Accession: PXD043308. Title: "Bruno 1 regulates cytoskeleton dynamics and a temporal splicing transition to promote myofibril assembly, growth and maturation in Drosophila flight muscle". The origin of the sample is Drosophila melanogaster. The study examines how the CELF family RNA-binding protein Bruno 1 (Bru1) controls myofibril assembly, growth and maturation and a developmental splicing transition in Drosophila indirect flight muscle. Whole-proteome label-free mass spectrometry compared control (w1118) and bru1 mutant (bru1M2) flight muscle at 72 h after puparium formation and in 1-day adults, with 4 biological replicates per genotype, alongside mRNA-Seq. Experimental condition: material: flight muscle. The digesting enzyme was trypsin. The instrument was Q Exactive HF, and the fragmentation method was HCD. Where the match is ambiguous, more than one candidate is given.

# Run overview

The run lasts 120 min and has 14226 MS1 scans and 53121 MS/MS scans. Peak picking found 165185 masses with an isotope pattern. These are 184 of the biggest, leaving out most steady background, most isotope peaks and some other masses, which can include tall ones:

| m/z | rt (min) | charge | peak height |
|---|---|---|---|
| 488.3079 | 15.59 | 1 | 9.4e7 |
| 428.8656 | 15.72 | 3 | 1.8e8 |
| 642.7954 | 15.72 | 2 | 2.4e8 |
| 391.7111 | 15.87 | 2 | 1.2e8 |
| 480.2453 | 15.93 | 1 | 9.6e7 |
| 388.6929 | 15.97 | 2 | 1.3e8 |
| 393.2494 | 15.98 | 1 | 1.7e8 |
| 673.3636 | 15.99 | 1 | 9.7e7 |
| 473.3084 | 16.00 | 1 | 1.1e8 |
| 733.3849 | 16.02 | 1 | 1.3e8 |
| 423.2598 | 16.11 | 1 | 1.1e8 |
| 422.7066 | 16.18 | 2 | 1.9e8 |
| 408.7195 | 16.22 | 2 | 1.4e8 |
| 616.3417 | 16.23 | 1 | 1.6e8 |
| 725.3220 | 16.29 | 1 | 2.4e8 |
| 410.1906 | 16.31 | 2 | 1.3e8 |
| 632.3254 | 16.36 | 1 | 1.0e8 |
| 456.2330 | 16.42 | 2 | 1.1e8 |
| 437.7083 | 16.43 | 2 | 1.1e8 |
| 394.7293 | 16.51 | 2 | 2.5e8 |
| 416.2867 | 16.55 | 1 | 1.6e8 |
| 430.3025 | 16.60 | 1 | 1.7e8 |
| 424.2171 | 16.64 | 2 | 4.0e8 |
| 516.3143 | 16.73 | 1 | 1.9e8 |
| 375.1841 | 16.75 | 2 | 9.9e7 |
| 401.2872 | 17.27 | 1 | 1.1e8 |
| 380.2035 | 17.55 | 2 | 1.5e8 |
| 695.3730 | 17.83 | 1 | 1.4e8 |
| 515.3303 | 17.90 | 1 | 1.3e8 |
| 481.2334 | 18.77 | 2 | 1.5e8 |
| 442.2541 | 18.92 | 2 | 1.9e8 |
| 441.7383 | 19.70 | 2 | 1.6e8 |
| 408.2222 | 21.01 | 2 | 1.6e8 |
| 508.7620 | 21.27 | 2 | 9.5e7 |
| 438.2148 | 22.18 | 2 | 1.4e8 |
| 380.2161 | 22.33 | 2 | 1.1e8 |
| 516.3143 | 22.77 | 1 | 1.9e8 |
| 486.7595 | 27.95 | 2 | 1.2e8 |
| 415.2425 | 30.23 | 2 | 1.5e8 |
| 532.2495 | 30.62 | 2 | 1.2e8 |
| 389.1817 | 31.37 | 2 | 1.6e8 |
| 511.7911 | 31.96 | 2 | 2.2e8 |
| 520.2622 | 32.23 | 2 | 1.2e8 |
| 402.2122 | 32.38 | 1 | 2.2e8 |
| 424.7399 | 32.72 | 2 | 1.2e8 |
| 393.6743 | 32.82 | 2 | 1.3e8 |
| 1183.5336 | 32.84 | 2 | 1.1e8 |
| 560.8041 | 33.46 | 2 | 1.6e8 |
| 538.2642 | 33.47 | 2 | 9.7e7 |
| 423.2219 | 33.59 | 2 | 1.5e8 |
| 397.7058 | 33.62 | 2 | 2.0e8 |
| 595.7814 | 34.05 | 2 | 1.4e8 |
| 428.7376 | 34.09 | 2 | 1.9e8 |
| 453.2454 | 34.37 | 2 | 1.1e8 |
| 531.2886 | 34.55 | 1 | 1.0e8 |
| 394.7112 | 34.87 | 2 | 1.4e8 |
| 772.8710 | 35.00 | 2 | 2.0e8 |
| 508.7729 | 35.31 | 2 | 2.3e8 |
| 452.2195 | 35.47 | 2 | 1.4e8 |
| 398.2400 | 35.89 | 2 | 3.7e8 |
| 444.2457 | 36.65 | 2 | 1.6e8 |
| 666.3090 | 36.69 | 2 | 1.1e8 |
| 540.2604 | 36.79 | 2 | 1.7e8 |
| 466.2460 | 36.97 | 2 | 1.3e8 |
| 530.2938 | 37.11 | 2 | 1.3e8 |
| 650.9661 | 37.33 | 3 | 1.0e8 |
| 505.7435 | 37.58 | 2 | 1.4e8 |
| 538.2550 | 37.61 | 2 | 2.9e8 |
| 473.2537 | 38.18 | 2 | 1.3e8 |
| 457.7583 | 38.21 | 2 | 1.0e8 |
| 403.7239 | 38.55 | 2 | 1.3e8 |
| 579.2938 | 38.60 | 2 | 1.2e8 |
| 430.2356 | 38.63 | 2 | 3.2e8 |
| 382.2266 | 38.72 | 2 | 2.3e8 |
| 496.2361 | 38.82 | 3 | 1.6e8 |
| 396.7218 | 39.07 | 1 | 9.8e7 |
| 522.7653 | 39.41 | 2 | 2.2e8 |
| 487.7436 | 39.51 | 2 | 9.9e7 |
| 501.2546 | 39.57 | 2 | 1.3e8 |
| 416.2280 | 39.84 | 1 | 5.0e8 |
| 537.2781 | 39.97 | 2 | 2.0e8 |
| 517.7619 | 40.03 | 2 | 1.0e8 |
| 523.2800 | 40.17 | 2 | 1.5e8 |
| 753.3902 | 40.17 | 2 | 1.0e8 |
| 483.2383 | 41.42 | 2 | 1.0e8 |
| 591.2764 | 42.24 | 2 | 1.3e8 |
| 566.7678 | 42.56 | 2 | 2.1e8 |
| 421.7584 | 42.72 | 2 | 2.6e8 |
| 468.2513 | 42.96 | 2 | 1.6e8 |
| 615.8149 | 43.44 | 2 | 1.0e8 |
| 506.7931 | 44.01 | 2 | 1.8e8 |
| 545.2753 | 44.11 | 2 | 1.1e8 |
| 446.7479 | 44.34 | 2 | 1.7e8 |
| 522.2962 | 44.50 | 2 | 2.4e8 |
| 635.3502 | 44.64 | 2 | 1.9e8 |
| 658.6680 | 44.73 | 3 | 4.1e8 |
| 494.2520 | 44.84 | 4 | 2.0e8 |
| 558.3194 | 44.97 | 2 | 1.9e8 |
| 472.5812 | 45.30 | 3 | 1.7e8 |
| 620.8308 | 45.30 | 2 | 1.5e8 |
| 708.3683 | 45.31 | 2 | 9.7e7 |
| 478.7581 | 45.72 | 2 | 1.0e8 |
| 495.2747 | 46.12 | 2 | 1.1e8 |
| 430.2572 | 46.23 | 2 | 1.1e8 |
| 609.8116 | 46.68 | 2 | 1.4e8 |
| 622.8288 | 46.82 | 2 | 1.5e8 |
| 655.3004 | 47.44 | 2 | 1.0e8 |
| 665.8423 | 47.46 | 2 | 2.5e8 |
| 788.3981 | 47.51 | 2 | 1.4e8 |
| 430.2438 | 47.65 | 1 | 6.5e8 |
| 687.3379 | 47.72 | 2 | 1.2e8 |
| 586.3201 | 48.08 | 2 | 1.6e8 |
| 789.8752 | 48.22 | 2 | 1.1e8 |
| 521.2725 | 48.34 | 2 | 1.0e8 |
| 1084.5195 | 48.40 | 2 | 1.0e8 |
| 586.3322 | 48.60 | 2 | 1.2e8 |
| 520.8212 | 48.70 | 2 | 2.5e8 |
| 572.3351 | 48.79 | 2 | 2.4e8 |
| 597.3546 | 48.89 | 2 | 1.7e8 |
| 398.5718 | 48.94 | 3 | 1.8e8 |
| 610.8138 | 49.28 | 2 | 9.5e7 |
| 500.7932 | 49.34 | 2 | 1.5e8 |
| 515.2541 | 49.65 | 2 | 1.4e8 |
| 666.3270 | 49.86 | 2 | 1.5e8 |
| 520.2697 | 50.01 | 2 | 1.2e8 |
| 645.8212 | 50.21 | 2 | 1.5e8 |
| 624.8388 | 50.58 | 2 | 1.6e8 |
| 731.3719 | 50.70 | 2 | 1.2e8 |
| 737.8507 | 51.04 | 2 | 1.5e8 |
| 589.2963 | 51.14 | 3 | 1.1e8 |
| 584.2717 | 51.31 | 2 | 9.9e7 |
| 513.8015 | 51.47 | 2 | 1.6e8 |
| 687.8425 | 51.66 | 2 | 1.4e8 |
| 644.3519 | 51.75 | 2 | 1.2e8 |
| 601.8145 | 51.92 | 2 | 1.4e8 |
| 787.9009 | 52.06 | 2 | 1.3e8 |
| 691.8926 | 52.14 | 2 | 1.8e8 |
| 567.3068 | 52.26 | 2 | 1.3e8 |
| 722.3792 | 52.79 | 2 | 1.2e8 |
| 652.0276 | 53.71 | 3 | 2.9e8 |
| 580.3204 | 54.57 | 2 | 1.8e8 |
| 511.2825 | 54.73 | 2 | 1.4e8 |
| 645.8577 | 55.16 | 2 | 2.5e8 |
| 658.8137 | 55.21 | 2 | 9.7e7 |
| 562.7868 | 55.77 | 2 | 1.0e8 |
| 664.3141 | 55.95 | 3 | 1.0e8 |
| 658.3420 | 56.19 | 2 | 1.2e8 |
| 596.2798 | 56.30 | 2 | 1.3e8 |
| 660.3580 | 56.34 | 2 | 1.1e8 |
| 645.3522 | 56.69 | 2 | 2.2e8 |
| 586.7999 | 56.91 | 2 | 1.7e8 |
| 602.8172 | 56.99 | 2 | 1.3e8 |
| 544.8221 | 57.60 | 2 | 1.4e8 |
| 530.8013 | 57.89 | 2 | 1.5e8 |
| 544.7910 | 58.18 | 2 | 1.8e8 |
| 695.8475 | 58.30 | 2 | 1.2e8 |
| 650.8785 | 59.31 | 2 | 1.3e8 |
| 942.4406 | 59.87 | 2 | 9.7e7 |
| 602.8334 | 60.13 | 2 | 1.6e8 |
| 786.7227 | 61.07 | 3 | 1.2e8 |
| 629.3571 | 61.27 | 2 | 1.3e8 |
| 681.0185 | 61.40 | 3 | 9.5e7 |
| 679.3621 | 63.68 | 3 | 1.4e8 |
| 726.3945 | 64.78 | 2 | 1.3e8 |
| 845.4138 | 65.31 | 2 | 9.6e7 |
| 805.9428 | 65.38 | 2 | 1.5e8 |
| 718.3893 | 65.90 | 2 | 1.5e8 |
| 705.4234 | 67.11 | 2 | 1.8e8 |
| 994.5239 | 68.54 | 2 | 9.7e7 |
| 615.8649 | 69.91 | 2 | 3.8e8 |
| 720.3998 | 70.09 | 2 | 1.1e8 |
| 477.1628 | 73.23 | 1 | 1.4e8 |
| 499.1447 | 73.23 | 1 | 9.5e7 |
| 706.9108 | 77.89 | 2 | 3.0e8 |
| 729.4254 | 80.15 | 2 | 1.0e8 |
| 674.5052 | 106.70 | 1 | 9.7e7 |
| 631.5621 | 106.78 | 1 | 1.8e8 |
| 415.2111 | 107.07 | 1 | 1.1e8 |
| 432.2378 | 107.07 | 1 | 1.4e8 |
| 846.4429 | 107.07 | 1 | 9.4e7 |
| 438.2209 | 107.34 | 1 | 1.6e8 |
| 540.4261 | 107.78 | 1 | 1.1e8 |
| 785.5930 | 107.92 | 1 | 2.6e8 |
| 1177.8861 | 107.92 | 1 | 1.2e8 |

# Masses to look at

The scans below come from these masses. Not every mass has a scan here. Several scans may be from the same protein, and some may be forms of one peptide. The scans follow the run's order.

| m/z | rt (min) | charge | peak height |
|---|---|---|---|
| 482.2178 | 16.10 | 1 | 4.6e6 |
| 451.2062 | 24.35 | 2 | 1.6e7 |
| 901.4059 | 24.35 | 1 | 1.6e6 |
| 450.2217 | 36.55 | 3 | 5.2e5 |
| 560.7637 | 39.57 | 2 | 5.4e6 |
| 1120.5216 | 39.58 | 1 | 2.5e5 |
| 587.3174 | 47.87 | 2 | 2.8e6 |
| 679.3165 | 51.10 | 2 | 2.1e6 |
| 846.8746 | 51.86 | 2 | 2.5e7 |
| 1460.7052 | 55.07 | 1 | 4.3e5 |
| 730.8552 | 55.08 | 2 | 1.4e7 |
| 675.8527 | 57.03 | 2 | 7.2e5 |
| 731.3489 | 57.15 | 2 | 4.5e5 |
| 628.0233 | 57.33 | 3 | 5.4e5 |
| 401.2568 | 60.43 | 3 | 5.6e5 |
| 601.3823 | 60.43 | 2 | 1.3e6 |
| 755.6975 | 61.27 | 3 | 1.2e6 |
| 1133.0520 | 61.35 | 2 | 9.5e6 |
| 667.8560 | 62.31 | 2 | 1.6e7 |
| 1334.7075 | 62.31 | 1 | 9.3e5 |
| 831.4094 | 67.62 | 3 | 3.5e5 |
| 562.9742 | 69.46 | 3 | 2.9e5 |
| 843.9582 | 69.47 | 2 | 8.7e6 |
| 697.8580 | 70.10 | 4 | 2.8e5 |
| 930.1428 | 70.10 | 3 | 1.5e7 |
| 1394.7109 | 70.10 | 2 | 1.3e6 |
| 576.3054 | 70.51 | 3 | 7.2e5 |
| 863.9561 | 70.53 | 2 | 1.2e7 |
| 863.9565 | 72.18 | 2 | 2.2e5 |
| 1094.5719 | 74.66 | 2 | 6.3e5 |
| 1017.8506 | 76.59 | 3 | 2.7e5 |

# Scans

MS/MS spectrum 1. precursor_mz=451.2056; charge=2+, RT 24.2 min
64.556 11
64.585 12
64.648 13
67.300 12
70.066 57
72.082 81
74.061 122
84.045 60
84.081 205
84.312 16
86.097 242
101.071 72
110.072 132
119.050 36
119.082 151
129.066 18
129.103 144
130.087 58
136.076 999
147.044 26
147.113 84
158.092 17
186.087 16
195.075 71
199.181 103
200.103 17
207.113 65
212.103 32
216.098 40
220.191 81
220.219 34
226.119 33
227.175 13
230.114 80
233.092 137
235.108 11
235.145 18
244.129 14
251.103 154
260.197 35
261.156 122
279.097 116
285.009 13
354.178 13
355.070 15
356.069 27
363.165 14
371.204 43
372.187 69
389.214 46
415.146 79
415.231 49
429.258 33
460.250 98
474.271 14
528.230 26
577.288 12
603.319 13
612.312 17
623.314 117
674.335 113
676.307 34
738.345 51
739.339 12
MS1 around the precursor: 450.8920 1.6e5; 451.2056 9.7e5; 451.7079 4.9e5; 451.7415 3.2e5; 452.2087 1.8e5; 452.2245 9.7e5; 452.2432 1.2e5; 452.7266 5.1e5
Possible identities:
  YDYAQNK, probability 99%
Peaks accounted for: 84.045 (immonium Q-NH3), 84.081 (immonium K-NH3), 101.071 (immonium Q), 129.103 (y1-H2O), 130.087 (y1-NH3), 136.076 (immonium Y), 147.113 (y1), 200.103 (int AQ), 207.113 (int YA-CO), 235.108 (int YA), 244.129 (y2-NH3), 251.103 (a2), 261.156 (y2), 279.097 (b2), 363.165 (int YAQ), 371.204 (y3-H2O), 372.187 (y3-NH3), 389.214 (y3), 460.250 (y4), 623.314 (y5), 738.345 (y6)

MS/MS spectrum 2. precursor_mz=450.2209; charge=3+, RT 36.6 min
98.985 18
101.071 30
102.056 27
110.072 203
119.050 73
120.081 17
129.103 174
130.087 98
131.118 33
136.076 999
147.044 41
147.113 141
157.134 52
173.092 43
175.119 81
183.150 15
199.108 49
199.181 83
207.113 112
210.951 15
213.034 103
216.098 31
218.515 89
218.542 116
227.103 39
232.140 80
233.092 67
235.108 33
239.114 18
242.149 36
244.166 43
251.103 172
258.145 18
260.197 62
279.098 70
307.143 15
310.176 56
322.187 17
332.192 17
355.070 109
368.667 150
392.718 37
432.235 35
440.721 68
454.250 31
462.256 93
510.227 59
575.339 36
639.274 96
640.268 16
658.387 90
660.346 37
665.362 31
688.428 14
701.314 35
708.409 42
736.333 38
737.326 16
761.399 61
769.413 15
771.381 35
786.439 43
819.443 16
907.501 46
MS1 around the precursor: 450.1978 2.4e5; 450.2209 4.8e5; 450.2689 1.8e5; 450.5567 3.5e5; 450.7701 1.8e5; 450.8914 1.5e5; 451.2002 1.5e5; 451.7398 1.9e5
Against scan 1, the neutral mass is about 447.24 Da heavier. The peaks in common include that scan's b2 and y1. Moved by the same mass: that scan's y2 to 708.409 (y5 here), y4 to 907.501 (y7 here).
Possible identities:
  YDYAQNK[+57.0215]VYK, probability 70%
  something else, probability 30%
Peaks accounted for: 101.071 (immonium Q), 129.103 (y1-H2O), 130.087 (y1-NH3), 136.076 (immonium Y), 147.113 (y1), 251.103 (a2), 279.098 (b2), 310.176 (y2), 454.250 (y7++), 708.409 (y5), 819.443 (y6-NH3), 907.501 (y7)

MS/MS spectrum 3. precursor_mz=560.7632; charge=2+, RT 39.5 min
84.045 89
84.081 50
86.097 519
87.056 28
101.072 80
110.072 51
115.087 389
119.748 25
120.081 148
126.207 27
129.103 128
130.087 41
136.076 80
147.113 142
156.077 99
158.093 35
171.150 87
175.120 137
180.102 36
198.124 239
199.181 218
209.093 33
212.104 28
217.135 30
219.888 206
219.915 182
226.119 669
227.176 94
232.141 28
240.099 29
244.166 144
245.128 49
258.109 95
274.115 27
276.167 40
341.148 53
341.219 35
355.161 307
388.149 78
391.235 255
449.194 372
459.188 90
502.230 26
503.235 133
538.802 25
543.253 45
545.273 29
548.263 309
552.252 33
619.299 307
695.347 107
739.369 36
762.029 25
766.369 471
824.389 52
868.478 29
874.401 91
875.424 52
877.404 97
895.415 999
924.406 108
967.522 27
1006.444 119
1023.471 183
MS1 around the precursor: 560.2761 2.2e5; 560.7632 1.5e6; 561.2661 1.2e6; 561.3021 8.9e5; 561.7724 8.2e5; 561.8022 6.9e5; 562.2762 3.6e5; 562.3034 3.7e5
Possible identities:
  PQEFAVGC[+57.0215]GR, probability 99%
Peaks accounted for: 84.045 (immonium E-H2O), 101.072 (immonium Q), 120.081 (immonium F), 158.093 (y1-NH3), 175.120 (y1), 198.124 (a2), 209.093 (b2-NH3), 226.119 (b2), 232.141 (y2), 240.099 (int QE-H2O), 258.109 (int QE), 355.161 (b3), 449.194 (y4), 502.230 (b4), 503.235 (y9-H2O++), 548.263 (y5), 552.252 (p-NH3++), 619.299 (y6), 766.369 (y7), 877.404 (y8-H2O), 895.415 (y8), 1006.444 (y9-NH3), 1023.471 (y9)

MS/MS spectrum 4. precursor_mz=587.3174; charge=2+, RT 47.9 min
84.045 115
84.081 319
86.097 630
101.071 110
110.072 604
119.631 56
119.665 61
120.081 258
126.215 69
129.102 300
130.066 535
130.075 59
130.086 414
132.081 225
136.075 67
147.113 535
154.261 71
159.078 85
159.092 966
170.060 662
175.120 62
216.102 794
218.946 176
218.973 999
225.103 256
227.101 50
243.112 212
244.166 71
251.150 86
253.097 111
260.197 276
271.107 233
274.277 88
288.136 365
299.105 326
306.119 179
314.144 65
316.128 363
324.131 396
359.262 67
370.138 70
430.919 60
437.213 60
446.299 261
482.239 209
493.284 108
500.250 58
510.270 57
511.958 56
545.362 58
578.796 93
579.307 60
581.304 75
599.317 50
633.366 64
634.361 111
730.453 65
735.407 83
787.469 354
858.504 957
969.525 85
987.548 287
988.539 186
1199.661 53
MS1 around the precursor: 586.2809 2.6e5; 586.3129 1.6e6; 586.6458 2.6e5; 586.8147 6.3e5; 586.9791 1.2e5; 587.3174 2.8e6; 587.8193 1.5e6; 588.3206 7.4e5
Possible identities:
  WEAGGQVSVIK, probability 99%
Peaks accounted for: 84.045 (immonium E-H2O), 84.081 (immonium K-NH3), 86.097 (immonium L/I), 101.071 (immonium Q), 129.102 (y1-H2O), 130.086 (y1-NH3), 147.113 (y1), 159.092 (immonium W), 260.197 (y2), 288.136 (a2), 314.144 (int AGGQ), 316.128 (b2), 359.262 (y3), 446.299 (y4), 545.362 (y5), 578.796 (p-NH3++), 730.453 (y7), 787.469 (y8), 858.504 (y9), 969.525 (y10-H2O), 987.548 (y10)

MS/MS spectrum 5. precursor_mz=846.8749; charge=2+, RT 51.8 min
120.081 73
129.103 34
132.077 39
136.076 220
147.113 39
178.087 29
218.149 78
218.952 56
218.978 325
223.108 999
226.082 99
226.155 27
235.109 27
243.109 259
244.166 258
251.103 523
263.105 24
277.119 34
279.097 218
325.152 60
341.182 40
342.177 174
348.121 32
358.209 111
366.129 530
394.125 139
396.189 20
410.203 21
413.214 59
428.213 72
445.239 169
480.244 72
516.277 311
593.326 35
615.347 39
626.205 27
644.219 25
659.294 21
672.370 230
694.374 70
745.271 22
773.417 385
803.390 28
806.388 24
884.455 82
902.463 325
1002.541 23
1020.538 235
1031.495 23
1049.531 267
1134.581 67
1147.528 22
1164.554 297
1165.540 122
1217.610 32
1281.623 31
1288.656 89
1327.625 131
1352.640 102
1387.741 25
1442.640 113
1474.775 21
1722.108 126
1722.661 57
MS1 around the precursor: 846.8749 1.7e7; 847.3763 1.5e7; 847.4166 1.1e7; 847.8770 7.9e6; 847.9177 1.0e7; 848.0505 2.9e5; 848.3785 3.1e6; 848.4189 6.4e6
Possible identities:
  SYDYDFETGVASNPK, probability 99%
Peaks accounted for: 120.081 (immonium F), 129.103 (y1-H2O), 136.076 (immonium Y), 147.113 (y1), 223.108 (a2), 226.155 (y2-H2O), 235.109 (int DF-CO), 244.166 (y2), 251.103 (b2), 263.105 (int DF), 277.119 (int FE), 279.097 (int YD), 341.182 (y3-NH3), 348.121 (b3-H2O), 358.209 (y3), 366.129 (b3), 394.125 (int DYD), 428.213 (y4-NH3), 445.239 (y4), 516.277 (y5), 615.347 (y6), 626.205 (b5-H2O), 644.219 (b5), 672.370 (y7), 773.417 (y8), 884.455 (y9-H2O), 902.463 (y9), 1049.531 (y10), 1147.528 (y11-NH3), 1164.554 (y11), 1327.625 (y12), 1442.640 (y13)
Likely also present: NQVAM[+15.9949]NPTQTIFDAK [z=2] - 218.149 (y2), 243.109 (b2), 342.177 (b3), 413.214 (b4), 480.244 (y4), 593.326 (y5), 694.374 (y6), 1020.538 (y9), 1134.581 (y10), 1281.623 (y11)

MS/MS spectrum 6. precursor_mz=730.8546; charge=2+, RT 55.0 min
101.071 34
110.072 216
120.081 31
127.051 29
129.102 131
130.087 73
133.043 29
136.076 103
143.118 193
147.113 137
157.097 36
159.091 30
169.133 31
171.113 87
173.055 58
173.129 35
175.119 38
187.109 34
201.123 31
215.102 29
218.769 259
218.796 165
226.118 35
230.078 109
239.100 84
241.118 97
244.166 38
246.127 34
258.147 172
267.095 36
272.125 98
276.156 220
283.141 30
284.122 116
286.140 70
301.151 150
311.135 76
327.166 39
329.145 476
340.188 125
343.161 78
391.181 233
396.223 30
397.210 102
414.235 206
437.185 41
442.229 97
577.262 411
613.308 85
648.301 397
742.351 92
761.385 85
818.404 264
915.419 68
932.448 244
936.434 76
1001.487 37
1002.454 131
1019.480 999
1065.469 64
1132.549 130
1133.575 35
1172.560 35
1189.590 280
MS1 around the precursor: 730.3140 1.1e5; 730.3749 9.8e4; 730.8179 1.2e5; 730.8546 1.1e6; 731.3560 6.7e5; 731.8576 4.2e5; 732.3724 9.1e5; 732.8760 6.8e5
Possible identities:
  GDVGISNGLAWDEK, probability 99%
Peaks accounted for: 129.102 (y1-H2O), 130.087 (y1-NH3), 143.118 (int GI-CO), 147.113 (y1), 157.097 (int VG), 159.091 (immonium W), 171.113 (int GI), 173.055 (b2), 173.129 (int IS-CO), 187.109 (int DV-CO), 201.123 (int IS), 215.102 (int DV), 258.147 (y2-H2O), 272.125 (b3), 276.156 (y2), 301.151 (a4), 311.135 (b4-H2O), 329.145 (b4), 391.181 (y3), 414.235 (a5), 442.229 (b5), 577.262 (y4), 648.301 (y5), 761.385 (y6), 818.404 (y7), 915.419 (y8-NH3), 932.448 (y8), 1002.454 (y9-NH3), 1019.480 (y9), 1132.549 (y10), 1172.560 (y11-NH3), 1189.590 (y11)

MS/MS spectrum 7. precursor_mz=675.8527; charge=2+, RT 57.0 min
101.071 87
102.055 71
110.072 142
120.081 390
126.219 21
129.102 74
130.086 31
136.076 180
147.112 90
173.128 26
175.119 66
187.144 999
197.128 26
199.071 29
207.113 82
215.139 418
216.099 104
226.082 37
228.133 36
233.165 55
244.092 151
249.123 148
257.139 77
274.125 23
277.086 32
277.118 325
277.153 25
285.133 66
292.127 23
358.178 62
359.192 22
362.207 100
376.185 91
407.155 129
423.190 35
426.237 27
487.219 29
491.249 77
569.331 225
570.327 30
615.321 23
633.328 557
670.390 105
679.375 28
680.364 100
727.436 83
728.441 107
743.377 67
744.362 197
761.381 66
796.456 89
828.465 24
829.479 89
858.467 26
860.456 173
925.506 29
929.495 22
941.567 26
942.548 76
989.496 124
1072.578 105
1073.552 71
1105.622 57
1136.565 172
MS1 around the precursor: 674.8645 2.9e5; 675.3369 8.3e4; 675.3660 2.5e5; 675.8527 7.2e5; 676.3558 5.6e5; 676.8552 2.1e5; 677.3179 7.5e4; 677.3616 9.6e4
Possible identities:
  TLFEVQPLM[+15.9949]EK, probability 99%
Peaks accounted for: 101.071 (immonium Q), 102.055 (immonium E), 120.081 (immonium F), 129.102 (y1-H2O), 130.086 (y1-NH3), 147.112 (y1), 187.144 (a2), 197.128 (b2-H2O), 215.139 (b2), 228.133 (int VQ), 249.123 (int FE-CO), 277.086 (int M[+15.9949]E), 277.118 (int FE), 358.178 (int PLM[+15.9949]), 359.192 (y3-CH4SO), 362.207 (b3), 376.185 (int FEV), 423.190 (y3), 487.219 (int PLM[+15.9949]E), 491.249 (b4), 569.331 (y5-CH4SO), 615.321 (y5-H2O), 633.328 (y5), 743.377 (y6-H2O), 744.362 (y6-NH3), 761.381 (y6), 796.456 (y7-CH4SO), 860.456 (y7), 989.496 (y8), 1136.565 (y9)

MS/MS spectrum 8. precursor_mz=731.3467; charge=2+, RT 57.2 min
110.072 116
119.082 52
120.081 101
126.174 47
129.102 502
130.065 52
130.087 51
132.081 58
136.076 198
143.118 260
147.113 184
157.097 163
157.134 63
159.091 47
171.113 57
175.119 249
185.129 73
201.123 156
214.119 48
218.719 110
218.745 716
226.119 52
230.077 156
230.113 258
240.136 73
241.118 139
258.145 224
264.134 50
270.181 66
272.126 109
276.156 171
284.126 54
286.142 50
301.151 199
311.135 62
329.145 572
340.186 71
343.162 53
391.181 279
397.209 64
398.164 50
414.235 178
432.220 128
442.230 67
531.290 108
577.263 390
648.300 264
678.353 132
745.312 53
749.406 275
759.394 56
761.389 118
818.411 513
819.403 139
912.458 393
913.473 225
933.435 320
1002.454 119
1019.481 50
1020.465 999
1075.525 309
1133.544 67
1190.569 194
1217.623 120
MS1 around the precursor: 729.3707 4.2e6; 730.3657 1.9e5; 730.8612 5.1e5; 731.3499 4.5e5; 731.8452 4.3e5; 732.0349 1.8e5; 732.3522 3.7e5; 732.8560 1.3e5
Against scan 6, this peptide measures about 0.98 Da heavier. Shared peaks include that scan's b5, y1, y2, y3, y4, y5, y6 and y7. Shifted by that mass: that scan's y8 to 933.435, y9 to 1020.465, y10 to 1133.544, y11 to 1190.569.
Possible identities:
  GDVGISN[+0.9840]GLAWDEK, probability 98%
Peaks accounted for: 129.102 (y1-H2O), 130.087 (y1-NH3), 143.118 (int GI-CO), 147.113 (y1), 157.097 (int VG), 157.134 (int LA-CO), 159.091 (immonium W), 171.113 (int GI), 185.129 (int LA), 201.123 (int IS), 258.145 (y2-H2O), 270.181 (int VGI), 272.126 (b3), 276.156 (y2), 286.142 (int N[+0.9840]GL), 301.151 (a4), 311.135 (b4-H2O), 329.145 (b4), 391.181 (y3), 414.235 (a5), 442.230 (b5), 577.263 (y4), 648.300 (y5), 761.389 (y6), 818.411 (y7), 933.435 (y8), 1002.454 (y9-H2O), 1020.465 (y9), 1133.544 (y10), 1190.569 (y11)

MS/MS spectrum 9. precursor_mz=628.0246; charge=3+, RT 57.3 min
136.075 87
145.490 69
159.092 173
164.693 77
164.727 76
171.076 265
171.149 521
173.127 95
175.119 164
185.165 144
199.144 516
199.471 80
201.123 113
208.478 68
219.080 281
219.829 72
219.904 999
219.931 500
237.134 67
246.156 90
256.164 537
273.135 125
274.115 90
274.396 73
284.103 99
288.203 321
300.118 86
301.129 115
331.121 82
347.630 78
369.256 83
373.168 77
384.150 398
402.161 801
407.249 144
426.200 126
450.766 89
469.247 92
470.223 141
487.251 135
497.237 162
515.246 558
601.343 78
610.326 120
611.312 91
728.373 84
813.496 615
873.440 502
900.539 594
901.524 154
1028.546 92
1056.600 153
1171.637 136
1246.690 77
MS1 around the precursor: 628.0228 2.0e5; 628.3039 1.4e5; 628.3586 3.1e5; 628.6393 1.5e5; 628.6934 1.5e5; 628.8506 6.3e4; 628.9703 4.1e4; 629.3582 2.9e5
Possible identities:
  VVIVNWDGVSPSAK[+57.0215]VVR, probability 35%
  something else, probability 65%
Peaks accounted for: 159.092 (immonium W), 171.149 (a2), 175.119 (y1), 199.144 (b2), 407.249 (y7++), 450.766 (y8++), 813.496 (y7), 900.539 (y8), 1056.600 (y10), 1171.637 (y11)

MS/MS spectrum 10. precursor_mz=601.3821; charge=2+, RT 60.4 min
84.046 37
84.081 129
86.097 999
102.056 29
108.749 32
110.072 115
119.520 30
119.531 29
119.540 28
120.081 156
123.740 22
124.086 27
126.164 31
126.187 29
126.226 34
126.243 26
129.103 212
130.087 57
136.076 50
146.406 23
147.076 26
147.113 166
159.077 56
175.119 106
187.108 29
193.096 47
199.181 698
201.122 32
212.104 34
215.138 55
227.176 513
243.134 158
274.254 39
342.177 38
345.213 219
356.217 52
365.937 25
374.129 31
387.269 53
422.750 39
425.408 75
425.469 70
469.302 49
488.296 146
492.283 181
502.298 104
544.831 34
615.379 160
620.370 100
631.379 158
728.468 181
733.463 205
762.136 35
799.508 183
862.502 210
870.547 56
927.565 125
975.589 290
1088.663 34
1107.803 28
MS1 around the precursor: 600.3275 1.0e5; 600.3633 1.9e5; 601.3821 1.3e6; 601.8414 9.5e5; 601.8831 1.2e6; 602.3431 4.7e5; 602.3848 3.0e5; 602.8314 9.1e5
Possible identities:
  ILLEIKFPTK, probability 99%
Peaks accounted for: 84.046 (immonium E-H2O), 84.081 (immonium K-NH3), 86.097 (immonium L/I), 102.056 (immonium E), 120.081 (immonium F), 129.103 (y1-H2O), 130.087 (y1-NH3), 147.113 (y1), 199.181 (a2), 215.138 (int LE-CO), 227.176 (b2), 243.134 (int LE), 345.213 (y3), 356.217 (int LLE), 422.750 (y7-H2O++), 469.302 (b4), 488.296 (y8++), 492.283 (y4), 544.831 (y9++), 620.370 (y5), 733.463 (y6), 862.502 (y7), 975.589 (y8), 1088.663 (y9)

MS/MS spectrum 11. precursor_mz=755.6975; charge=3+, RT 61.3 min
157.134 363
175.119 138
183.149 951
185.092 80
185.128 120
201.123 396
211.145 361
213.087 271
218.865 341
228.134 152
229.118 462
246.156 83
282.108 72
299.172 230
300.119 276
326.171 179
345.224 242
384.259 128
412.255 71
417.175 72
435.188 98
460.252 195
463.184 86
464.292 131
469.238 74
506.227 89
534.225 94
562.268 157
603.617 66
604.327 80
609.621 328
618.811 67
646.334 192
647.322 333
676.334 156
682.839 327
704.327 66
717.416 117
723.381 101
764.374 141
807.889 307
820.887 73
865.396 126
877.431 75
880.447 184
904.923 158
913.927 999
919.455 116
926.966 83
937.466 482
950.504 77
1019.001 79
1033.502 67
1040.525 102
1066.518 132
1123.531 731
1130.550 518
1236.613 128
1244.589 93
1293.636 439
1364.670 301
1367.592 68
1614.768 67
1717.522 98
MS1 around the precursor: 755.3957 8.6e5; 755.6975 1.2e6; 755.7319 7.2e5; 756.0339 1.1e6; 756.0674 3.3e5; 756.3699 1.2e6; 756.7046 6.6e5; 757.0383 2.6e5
Possible identities:
  VEPLPDSYAGLGEGPHWDVAR, probability 90%
Peaks accounted for: 175.119 (y1), 183.149 (int PL-CO), 185.092 (int PD-CO), 201.123 (a2), 211.145 (int PL), 213.087 (int PD), 228.134 (int GLG), 229.118 (b2), 246.156 (y2), 282.108 (int PDS-H2O), 299.172 (int AGLG), 300.119 (int PDS), 326.171 (b3), 345.224 (y3), 460.252 (y4), 463.184 (int PDSY), 469.238 (y8++), 562.268 (y10++), 618.811 (y11++), 646.334 (y5), 647.322 (y12++), 682.839 (y13++), 764.374 (y14++), 807.889 (y15++), 865.396 (y16++), 880.447 (y7), 904.923 (y17-H2O++), 913.927 (y17++), 919.455 (y8-H2O), 937.466 (y8), 1019.001 (y19++), 1066.518 (y9), 1123.531 (y10), 1236.613 (y11), 1293.636 (y12), 1364.670 (y13), 1614.768 (y15)

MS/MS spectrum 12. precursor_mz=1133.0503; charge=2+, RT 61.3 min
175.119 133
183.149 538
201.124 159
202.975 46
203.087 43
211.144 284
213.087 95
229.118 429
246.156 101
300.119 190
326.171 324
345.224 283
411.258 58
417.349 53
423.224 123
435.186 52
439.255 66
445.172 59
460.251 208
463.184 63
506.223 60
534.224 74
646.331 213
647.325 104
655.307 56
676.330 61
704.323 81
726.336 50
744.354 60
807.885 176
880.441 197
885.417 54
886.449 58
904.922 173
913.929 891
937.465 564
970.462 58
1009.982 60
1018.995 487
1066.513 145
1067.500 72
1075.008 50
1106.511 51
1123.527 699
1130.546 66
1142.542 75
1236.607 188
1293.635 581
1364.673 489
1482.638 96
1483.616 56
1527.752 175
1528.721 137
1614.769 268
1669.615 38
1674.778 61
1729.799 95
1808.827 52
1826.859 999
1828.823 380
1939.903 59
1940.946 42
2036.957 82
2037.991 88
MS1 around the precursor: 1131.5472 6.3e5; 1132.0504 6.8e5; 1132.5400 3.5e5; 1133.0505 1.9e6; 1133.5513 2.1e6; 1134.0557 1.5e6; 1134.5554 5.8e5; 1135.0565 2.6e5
Same neutral mass as scan 11, in a different charge state and at about the same time. Shared peaks include scan 11's y11, y12, y12++, y13, y15, y15++, y17++ and y19++.
Possible identities:
  VEPLPDSYAGLGEGPHWDVAR, probability 99%
Peaks accounted for: 175.119 (y1), 183.149 (int PL-CO), 201.124 (a2), 211.144 (int PL), 213.087 (int PD), 229.118 (b2), 246.156 (y2), 300.119 (int PDS), 326.171 (b3), 345.224 (y3), 411.258 (a4), 423.224 (int PLPD), 439.255 (b4), 460.251 (y4), 463.184 (int PDSY), 646.331 (y5), 647.325 (y12++), 807.885 (y15++), 880.441 (y7), 904.922 (y17-H2O++), 913.929 (y17++), 937.465 (y8), 970.462 (y18++), 1009.982 (y19-H2O++), 1018.995 (y19++), 1066.513 (y9), 1075.008 (y20-NH3++), 1106.511 (y10-NH3), 1123.527 (y10), 1236.607 (y11), 1293.635 (y12), 1364.673 (y13), 1527.752 (y14), 1614.769 (y15), 1729.799 (y16), 1808.827 (y17-H2O), 1826.859 (y17)

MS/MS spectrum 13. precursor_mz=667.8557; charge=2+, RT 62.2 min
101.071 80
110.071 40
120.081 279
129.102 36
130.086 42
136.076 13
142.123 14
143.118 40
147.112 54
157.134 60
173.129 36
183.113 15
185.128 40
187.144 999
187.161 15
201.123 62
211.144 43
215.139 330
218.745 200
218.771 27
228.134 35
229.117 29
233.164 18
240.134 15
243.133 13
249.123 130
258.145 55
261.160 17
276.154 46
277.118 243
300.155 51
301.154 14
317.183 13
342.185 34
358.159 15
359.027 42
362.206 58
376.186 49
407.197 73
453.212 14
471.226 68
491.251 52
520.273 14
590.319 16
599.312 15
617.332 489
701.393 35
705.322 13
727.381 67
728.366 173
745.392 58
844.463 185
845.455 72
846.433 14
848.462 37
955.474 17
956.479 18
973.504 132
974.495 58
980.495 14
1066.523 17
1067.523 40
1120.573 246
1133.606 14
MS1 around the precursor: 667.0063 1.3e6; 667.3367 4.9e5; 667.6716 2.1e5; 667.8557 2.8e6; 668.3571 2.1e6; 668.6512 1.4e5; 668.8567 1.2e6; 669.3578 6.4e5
Compared with scan 7, this peptide measures about 15.99 Da lighter. Recurring here: scan 7's b2, b3, b4 and y1. Moved by the same mass: scan 7's y3 to 407.197, y5 to 617.332, y6 to 745.392, y7 to 844.463, y8 to 973.504.
Possible identities:
  TLFEVQPLMEK, probability 99%
Peaks accounted for: 101.071 (immonium Q), 120.081 (immonium F), 129.102 (y1-H2O), 130.086 (y1-NH3), 147.112 (y1), 187.144 (a2), 201.123 (int EV-CO), 211.144 (int PL), 215.139 (b2), 228.134 (int VQ), 229.117 (int EV), 233.164 (int LF-CO), 249.123 (int FE-CO), 258.145 (y2-H2O), 261.160 (int LF), 276.154 (y2), 277.118 (int FE), 342.185 (int PLM), 362.206 (b3), 376.186 (int FEV), 407.197 (y3), 471.226 (int PLME), 491.251 (b4), 520.273 (y4), 590.319 (b5), 617.332 (y5), 727.381 (y6-H2O), 728.366 (y6-NH3), 745.392 (y6), 844.463 (y7), 956.479 (y8-NH3), 973.504 (y8), 1120.573 (y9)

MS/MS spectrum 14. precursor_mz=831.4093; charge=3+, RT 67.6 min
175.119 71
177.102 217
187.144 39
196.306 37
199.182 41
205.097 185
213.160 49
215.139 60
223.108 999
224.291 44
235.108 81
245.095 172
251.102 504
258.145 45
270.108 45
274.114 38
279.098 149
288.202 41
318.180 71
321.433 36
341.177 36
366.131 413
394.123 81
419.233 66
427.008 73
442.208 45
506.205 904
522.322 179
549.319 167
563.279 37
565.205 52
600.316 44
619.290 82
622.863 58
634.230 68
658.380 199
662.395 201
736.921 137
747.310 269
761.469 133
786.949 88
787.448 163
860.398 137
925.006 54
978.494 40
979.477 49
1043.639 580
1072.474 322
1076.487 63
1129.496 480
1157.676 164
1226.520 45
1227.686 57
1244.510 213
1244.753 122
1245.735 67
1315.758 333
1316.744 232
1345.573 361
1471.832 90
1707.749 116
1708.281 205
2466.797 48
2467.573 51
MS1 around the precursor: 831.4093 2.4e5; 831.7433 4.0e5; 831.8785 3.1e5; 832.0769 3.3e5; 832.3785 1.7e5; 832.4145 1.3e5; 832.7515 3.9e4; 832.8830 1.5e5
Against scan 5, this peptide measures about 799.47 Da heavier. Recurring here: that scan's b2 and b3. Shifted by that mass: scan 5's y2 to 1043.639 (y8 here), y3 to 1157.676 (y9 here), y5 to 1315.758 (y11 here), y7 to 1471.832 (y13 here).
Possible identities:
  SYDYDFETGVASNPK[+57.0215]VIFNLR, probability 75%
  something else, probability 25%
Peaks accounted for: 175.119 (y1), 213.160 (int VI), 223.108 (a2), 251.102 (b2), 258.145 (int TGV), 279.098 (int YD), 288.202 (y2), 366.131 (b3), 394.123 (int DYD), 522.322 (y8++), 549.319 (y4), 622.863 (y10++), 658.380 (y11++), 662.395 (y5), 761.469 (y6), 786.949 (y14++), 787.448 (y14++ isotope), 925.006 (y16++), 1043.639 (y8), 1157.676 (y9), 1227.686 (y10-NH3), 1315.758 (y11), 1471.832 (y13)

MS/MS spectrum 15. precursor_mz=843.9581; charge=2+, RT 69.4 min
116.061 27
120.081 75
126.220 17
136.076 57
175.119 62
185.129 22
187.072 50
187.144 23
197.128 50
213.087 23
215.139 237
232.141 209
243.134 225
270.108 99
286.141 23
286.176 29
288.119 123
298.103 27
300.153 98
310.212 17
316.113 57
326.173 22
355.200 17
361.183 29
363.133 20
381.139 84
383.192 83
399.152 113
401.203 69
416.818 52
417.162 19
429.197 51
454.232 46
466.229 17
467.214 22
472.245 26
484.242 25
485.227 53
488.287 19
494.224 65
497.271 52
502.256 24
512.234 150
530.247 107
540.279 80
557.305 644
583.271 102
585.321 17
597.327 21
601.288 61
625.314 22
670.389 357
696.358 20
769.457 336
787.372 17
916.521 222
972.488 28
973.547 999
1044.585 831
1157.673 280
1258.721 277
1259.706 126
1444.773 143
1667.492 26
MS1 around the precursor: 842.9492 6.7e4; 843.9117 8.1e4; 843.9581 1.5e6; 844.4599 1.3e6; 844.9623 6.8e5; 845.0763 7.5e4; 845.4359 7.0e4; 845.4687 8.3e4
Possible identities:
  IEGETLAGFVLPVEGR, probability 99%
Peaks accounted for: 120.081 (immonium F), 175.119 (y1), 185.129 (int LA), 187.072 (int EG), 197.128 (int PV), 215.139 (a2), 232.141 (y2), 243.134 (b2), 270.108 (int GET-H2O), 286.141 (int VEG), 286.176 (int TLA), 288.119 (int GET), 298.103 (int EGE-H2O), 300.153 (b3), 310.212 (int VLP), 316.113 (int EGE), 326.173 (int PVE), 361.183 (y3), 383.192 (int PVEG), 401.203 (a4), 417.162 (int EGET), 429.197 (b4), 512.234 (b5-H2O), 530.247 (b5), 540.279 (y5-NH3), 557.305 (y5), 625.314 (b6-H2O), 670.389 (y6), 696.358 (b7-H2O), 769.457 (y7), 916.521 (y8), 973.547 (y9), 1044.585 (y10), 1157.673 (y11), 1258.721 (y12), 1444.773 (y14)

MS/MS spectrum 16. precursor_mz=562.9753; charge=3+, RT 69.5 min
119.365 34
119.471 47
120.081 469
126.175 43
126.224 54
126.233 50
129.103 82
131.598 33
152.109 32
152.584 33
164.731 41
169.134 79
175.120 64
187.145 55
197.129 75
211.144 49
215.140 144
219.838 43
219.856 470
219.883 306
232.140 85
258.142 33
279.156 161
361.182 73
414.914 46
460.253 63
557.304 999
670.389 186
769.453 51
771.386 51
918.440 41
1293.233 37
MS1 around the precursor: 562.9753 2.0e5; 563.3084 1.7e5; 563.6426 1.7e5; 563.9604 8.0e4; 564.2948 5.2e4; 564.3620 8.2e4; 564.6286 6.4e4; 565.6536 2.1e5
Same neutral mass as scan 15, at another charge and at about the same time. Shared peaks include scan 15's y1, y2, y3, y5, y6 and y7.
Possible identities:
  IEGETLAGFVLPVEGR, probability 99%
Peaks accounted for: 120.081 (immonium F), 169.134 (int PV-CO), 175.120 (y1), 197.129 (int PV), 211.144 (int LP), 215.140 (a2), 232.140 (y2), 279.156 (y5++), 361.182 (y3), 460.253 (y4), 557.304 (y5), 670.389 (y6), 769.453 (y7), 771.386 (b8)

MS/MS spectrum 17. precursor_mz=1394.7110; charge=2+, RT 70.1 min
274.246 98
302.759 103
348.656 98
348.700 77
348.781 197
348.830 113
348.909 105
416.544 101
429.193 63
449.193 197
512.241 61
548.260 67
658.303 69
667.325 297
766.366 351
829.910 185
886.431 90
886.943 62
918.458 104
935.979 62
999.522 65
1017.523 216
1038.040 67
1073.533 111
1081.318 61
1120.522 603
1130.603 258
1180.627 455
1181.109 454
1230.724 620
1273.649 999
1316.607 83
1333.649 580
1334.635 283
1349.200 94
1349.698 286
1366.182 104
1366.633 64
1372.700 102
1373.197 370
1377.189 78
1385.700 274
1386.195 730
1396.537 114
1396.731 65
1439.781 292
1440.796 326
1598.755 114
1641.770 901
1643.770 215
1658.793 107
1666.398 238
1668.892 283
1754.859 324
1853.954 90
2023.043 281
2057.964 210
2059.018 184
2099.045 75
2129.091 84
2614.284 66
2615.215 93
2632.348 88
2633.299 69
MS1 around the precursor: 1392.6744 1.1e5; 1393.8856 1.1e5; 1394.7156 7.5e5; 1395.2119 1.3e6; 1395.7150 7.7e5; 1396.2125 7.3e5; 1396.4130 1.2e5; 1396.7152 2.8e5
Against scan 16, this peptide measures about 1101.50 Da heavier. Moved by the same mass, divided by the ion's charge: that scan's y2 to 1333.649 (y12 here), y5 to 1658.793 (y15 here), y5++ to 829.910 (y15++ here).
Possible identities:
  IEGETLAGFVLPVEGRPQEFAVGC[+57.0215]GR, probability 99%
Peaks accounted for: 429.193 (b4), 449.193 (y4), 512.241 (b5-H2O), 548.260 (y5), 766.366 (y7), 829.910 (y15++), 918.458 (b9), 935.979 (y17++), 999.522 (b10-H2O), 1017.523 (b10), 1038.040 (y19++), 1073.533 (y20++), 1120.522 (y10), 1130.603 (b11), 1180.627 (y22++), 1273.649 (y24++), 1316.607 (y12-NH3), 1333.649 (y12), 1385.700 (p-H2O++), 1386.195 (p-NH3++), 1641.770 (y15-NH3), 1658.793 (y15), 1668.892 (b16), 1754.859 (y16-NH3), 1853.954 (y17-NH3), 2023.043 (b19), 2129.091 (y20-NH3), 2614.284 (b25)

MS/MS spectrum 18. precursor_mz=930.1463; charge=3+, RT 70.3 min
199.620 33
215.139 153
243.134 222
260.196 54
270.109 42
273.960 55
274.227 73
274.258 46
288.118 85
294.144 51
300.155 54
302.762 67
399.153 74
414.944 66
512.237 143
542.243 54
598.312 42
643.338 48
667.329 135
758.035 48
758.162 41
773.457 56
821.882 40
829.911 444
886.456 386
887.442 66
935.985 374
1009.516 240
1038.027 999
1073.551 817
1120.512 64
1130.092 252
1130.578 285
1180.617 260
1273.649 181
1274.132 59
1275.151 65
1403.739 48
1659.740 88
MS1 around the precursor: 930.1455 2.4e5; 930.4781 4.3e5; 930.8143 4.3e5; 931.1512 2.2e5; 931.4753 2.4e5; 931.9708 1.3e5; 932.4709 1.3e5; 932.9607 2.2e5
The same neutral mass as scan 17, in a different charge state and at about the same time. Shared peaks include scan 17's y10, y15++, y17++, y19++, y20++, y22++ and y24++.
Possible identities:
  IEGETLAGFVLPVEGRPQEFAVGC[+57.0215]GR, probability 99%
Peaks accounted for: 215.139 (a2), 243.134 (b2), 270.109 (int GET-H2O), 288.118 (int GET), 300.155 (b3), 512.237 (y9++), 643.338 (b6), 667.329 (y12++), 829.911 (y15++), 886.456 (y16++), 935.985 (y17++), 1009.516 (y18++), 1038.027 (y19++), 1073.551 (y20++), 1120.512 (y10), 1130.092 (y21++), 1180.617 (y22++), 1273.649 (y24++)

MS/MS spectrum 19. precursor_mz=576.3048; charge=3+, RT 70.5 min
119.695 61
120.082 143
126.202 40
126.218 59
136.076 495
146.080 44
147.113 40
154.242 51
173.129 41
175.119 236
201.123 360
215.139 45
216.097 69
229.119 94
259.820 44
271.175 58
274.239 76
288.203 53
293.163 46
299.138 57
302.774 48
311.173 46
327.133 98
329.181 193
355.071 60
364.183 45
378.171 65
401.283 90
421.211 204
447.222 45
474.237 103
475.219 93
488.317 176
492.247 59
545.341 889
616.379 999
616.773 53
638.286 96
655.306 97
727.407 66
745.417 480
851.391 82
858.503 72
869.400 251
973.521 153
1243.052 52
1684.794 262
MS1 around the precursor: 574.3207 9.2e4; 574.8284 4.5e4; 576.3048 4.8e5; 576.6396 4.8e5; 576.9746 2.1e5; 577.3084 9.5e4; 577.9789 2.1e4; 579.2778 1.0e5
Possible identities:
  QSLYYVDLEAGSLLR, probability 99%
Peaks accounted for: 136.076 (immonium Y), 173.129 (int SL-CO), 175.119 (y1), 201.123 (int SL), 216.097 (b2), 229.119 (int DL), 271.175 (y2-NH3), 288.203 (y2), 299.138 (int YY-CO), 311.173 (b3-H2O), 327.133 (int YY), 329.181 (b3), 364.183 (int SLY), 401.283 (y3), 474.237 (b4-H2O), 475.219 (b4-NH3), 488.317 (y4), 492.247 (b4), 545.341 (y5), 616.379 (y6), 638.286 (b5-NH3), 655.306 (b5), 727.407 (y7-H2O), 745.417 (y7), 851.391 (b7-H2O), 858.503 (y8), 869.400 (b7), 973.521 (y9)

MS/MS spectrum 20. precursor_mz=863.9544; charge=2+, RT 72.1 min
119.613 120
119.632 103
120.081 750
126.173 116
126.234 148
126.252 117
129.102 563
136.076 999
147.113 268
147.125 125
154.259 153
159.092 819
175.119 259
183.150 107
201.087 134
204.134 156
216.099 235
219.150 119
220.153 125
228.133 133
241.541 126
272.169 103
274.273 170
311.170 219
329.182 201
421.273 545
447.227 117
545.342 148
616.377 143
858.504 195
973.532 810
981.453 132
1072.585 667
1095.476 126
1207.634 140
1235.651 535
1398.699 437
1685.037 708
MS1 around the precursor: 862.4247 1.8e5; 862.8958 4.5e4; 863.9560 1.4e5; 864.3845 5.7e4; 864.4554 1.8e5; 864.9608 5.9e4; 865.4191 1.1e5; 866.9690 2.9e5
Same neutral mass as scan 19, at another charge, but 2 min later. The peaks in common include scan 19's b2, b3, y1, y5, y6, y8 and y9.
Possible identities:
  QSLYYVDLEAGSLLR, probability 99%
Peaks accounted for: 136.076 (immonium Y), 175.119 (y1), 201.087 (int EA), 216.099 (b2), 311.170 (b3-H2O), 329.182 (b3), 545.342 (y5), 616.377 (y6), 858.504 (y8), 973.532 (y9), 1072.585 (y10), 1235.651 (y11)

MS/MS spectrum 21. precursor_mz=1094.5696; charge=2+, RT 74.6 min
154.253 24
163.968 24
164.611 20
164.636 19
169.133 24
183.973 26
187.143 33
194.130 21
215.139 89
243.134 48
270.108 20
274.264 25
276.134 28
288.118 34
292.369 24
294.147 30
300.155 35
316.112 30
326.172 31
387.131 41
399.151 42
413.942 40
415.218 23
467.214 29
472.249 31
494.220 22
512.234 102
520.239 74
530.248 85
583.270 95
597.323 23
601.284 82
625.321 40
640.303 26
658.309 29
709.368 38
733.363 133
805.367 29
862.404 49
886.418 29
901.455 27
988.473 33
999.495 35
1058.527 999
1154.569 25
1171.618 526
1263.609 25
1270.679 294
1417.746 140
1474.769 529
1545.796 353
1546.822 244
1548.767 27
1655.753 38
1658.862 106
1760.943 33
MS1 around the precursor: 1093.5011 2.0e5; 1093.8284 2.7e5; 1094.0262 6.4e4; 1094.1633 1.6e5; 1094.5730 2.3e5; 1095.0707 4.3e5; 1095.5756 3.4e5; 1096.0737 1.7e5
Relative to scan 16, the neutral mass is about 501.22 Da heavier. Shifted by that mass: that scan's y2 to 733.363 (y6 here), y3 to 862.404 (y7 here), y5 to 1058.527 (y9 here), y6 to 1171.618 (y10 here), y7 to 1270.679 (y11 here).
Possible identities:
  IEGETLAGFVLPVEGRPQEF, probability 98%
Peaks accounted for: 215.139 (a2), 243.134 (b2), 270.108 (int GET-H2O), 276.134 (int AGF), 288.118 (int GET), 300.155 (b3), 316.112 (int EGE), 326.172 (int PVE), 415.218 (int ETLA), 512.234 (b5-H2O), 520.239 (y4), 530.248 (b5), 625.321 (b6-H2O), 709.368 (y12++), 733.363 (y6), 862.404 (y7), 1058.527 (y9), 1171.618 (y10), 1270.679 (y11), 1417.746 (y12), 1474.769 (y13), 1545.796 (y14)

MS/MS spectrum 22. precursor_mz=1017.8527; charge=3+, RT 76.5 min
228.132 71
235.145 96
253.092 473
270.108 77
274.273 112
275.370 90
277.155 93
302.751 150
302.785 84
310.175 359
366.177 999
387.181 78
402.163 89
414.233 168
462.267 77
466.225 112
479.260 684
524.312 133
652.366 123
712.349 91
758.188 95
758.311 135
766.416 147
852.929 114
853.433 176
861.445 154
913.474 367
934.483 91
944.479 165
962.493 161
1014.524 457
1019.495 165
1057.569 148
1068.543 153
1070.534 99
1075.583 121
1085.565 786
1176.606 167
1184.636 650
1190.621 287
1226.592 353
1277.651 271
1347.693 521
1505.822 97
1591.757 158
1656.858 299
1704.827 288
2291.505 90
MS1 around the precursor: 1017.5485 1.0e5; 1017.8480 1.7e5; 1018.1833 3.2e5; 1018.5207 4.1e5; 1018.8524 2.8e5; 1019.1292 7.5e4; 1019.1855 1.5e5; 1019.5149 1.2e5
Possible identities:
  DHLLPDGLTIDTEGNLYVATFNGATIYK, probability 99%
Peaks accounted for: 228.132 (int NL), 253.092 (b2), 270.108 (int PDG), 277.155 (int LY), 310.175 (y2), 366.177 (b3), 402.163 (int TEGN), 479.260 (b4), 524.312 (y4), 652.366 (y6), 766.416 (y7), 852.929 (b16++), 853.433 (b16++ isotope), 861.445 (b8), 913.474 (y8), 944.479 (b9-H2O), 962.493 (b9), 1014.524 (y9), 1019.495 (b19++), 1057.569 (b10-H2O), 1068.543 (y10-NH3), 1075.583 (b10), 1085.565 (y10), 1184.636 (y11), 1190.621 (b11), 1347.693 (y12), 1591.757 (b15), 1704.827 (b16)

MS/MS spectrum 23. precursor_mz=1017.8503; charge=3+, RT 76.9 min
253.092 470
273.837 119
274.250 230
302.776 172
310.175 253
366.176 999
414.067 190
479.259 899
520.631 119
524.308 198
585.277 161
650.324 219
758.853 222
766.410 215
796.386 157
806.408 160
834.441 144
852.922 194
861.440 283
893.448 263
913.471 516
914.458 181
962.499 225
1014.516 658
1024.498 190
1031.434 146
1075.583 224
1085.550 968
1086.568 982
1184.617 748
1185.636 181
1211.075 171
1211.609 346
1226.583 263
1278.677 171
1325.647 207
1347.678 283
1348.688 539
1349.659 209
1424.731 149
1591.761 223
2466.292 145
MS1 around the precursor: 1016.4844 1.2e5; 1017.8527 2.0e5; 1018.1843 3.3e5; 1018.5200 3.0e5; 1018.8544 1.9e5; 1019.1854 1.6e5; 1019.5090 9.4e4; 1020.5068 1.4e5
The same precursor as scan 22 and at about the same time. Shared peaks include that scan's y2, y4, y7, y8, y9, y10, y11 and y12.
Possible identities:
  DHLLPDGLTIDTEGNLYVATFNGATIYK, probability 99%
Peaks accounted for: 253.092 (b2), 310.175 (y2), 366.176 (b3), 479.259 (b4), 524.308 (y4), 766.410 (y7), 796.386 (b15++), 852.922 (b16++), 861.440 (b8), 913.471 (y8), 962.499 (b9), 1014.516 (y9), 1075.583 (b10), 1085.550 (y10), 1184.617 (y11), 1347.678 (y12), 1591.761 (b15)

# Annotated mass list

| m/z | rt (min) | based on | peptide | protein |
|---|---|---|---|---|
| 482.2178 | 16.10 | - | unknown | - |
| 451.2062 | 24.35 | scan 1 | YDYAQNK | regucalcin-RD |
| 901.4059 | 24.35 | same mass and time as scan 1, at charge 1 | YDYAQNK | regucalcin-RD |
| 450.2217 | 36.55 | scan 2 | YDYAQNK[+57.0215]VYK (uncertain) | regucalcin-RD, if the peptide is right |
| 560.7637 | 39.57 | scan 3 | PQEFAVGC[+57.0215]GR | regucalcin-RD |
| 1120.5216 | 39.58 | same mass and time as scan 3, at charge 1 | PQEFAVGC[+57.0215]GR | regucalcin-RD |
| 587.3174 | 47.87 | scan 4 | WEAGGQVSVIK | regucalcin-RD |
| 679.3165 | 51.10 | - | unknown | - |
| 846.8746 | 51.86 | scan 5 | SYDYDFETGVASNPK | regucalcin-RD |
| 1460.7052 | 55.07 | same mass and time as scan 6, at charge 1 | GDVGISNGLAWDEK | regucalcin-RD |
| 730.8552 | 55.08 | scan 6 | GDVGISNGLAWDEK | regucalcin-RD |
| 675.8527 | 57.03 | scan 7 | TLFEVQPLM[+15.9949]EK | regucalcin-RD |
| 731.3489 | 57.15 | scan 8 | GDVGISN[+0.9840]GLAWDEK | regucalcin-RD |
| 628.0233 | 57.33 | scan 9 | VVIVNWDGVSPSAK[+57.0215]VVR (only a guess) | regucalcin-RD, if the peptide is right |
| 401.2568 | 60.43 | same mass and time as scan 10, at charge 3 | ILLEIKFPTK | regucalcin-RD |
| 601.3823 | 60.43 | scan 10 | ILLEIKFPTK | regucalcin-RD |
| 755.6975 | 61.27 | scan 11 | VEPLPDSYAGLGEGPHWDVAR | regucalcin-RD |
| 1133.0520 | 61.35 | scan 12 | VEPLPDSYAGLGEGPHWDVAR | regucalcin-RD |
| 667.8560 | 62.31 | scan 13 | TLFEVQPLMEK | regucalcin-RD |
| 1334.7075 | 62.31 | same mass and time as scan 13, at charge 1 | TLFEVQPLMEK | regucalcin-RD |
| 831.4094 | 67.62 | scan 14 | SYDYDFETGVASNPK[+57.0215]VIFNLR (uncertain) | regucalcin-RD, if the peptide is right |
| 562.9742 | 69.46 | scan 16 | IEGETLAGFVLPVEGR | regucalcin-RD |
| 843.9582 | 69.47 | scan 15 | IEGETLAGFVLPVEGR | regucalcin-RD |
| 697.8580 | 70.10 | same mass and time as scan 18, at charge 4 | IEGETLAGFVLPVEGRPQEFAVGC[+57.0215]GR | regucalcin-RD |
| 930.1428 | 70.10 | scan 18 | IEGETLAGFVLPVEGRPQEFAVGC[+57.0215]GR | regucalcin-RD |
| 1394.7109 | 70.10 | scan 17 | IEGETLAGFVLPVEGRPQEFAVGC[+57.0215]GR | regucalcin-RD |
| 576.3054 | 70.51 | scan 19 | QSLYYVDLEAGSLLR | regucalcin-RD |
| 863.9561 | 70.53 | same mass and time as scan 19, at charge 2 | QSLYYVDLEAGSLLR | regucalcin-RD |
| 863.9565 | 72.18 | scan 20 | QSLYYVDLEAGSLLR | regucalcin-RD |
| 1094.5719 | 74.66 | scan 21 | IEGETLAGFVLPVEGRPQEF | regucalcin-RD |
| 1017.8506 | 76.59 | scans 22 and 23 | DHLLPDGLTIDTEGNLYVATFNGATIYK | regucalcin-RD |

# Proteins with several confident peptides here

- Scans 1, 3, 4, 5, 6, 7, 8, 10, 11, 12, 13, 15, 16, 17, 18, 19, 20, 21, 22 and 23: 13 peptides of Regucalcin (regucalcin-RD, C6TP78). These scans cover residues 26-68, 74-99, 118-128, 164-188, 204-218, 230-257 and 265-274 of its 324 residues. Scans 2, 9 and 14 may belong here too.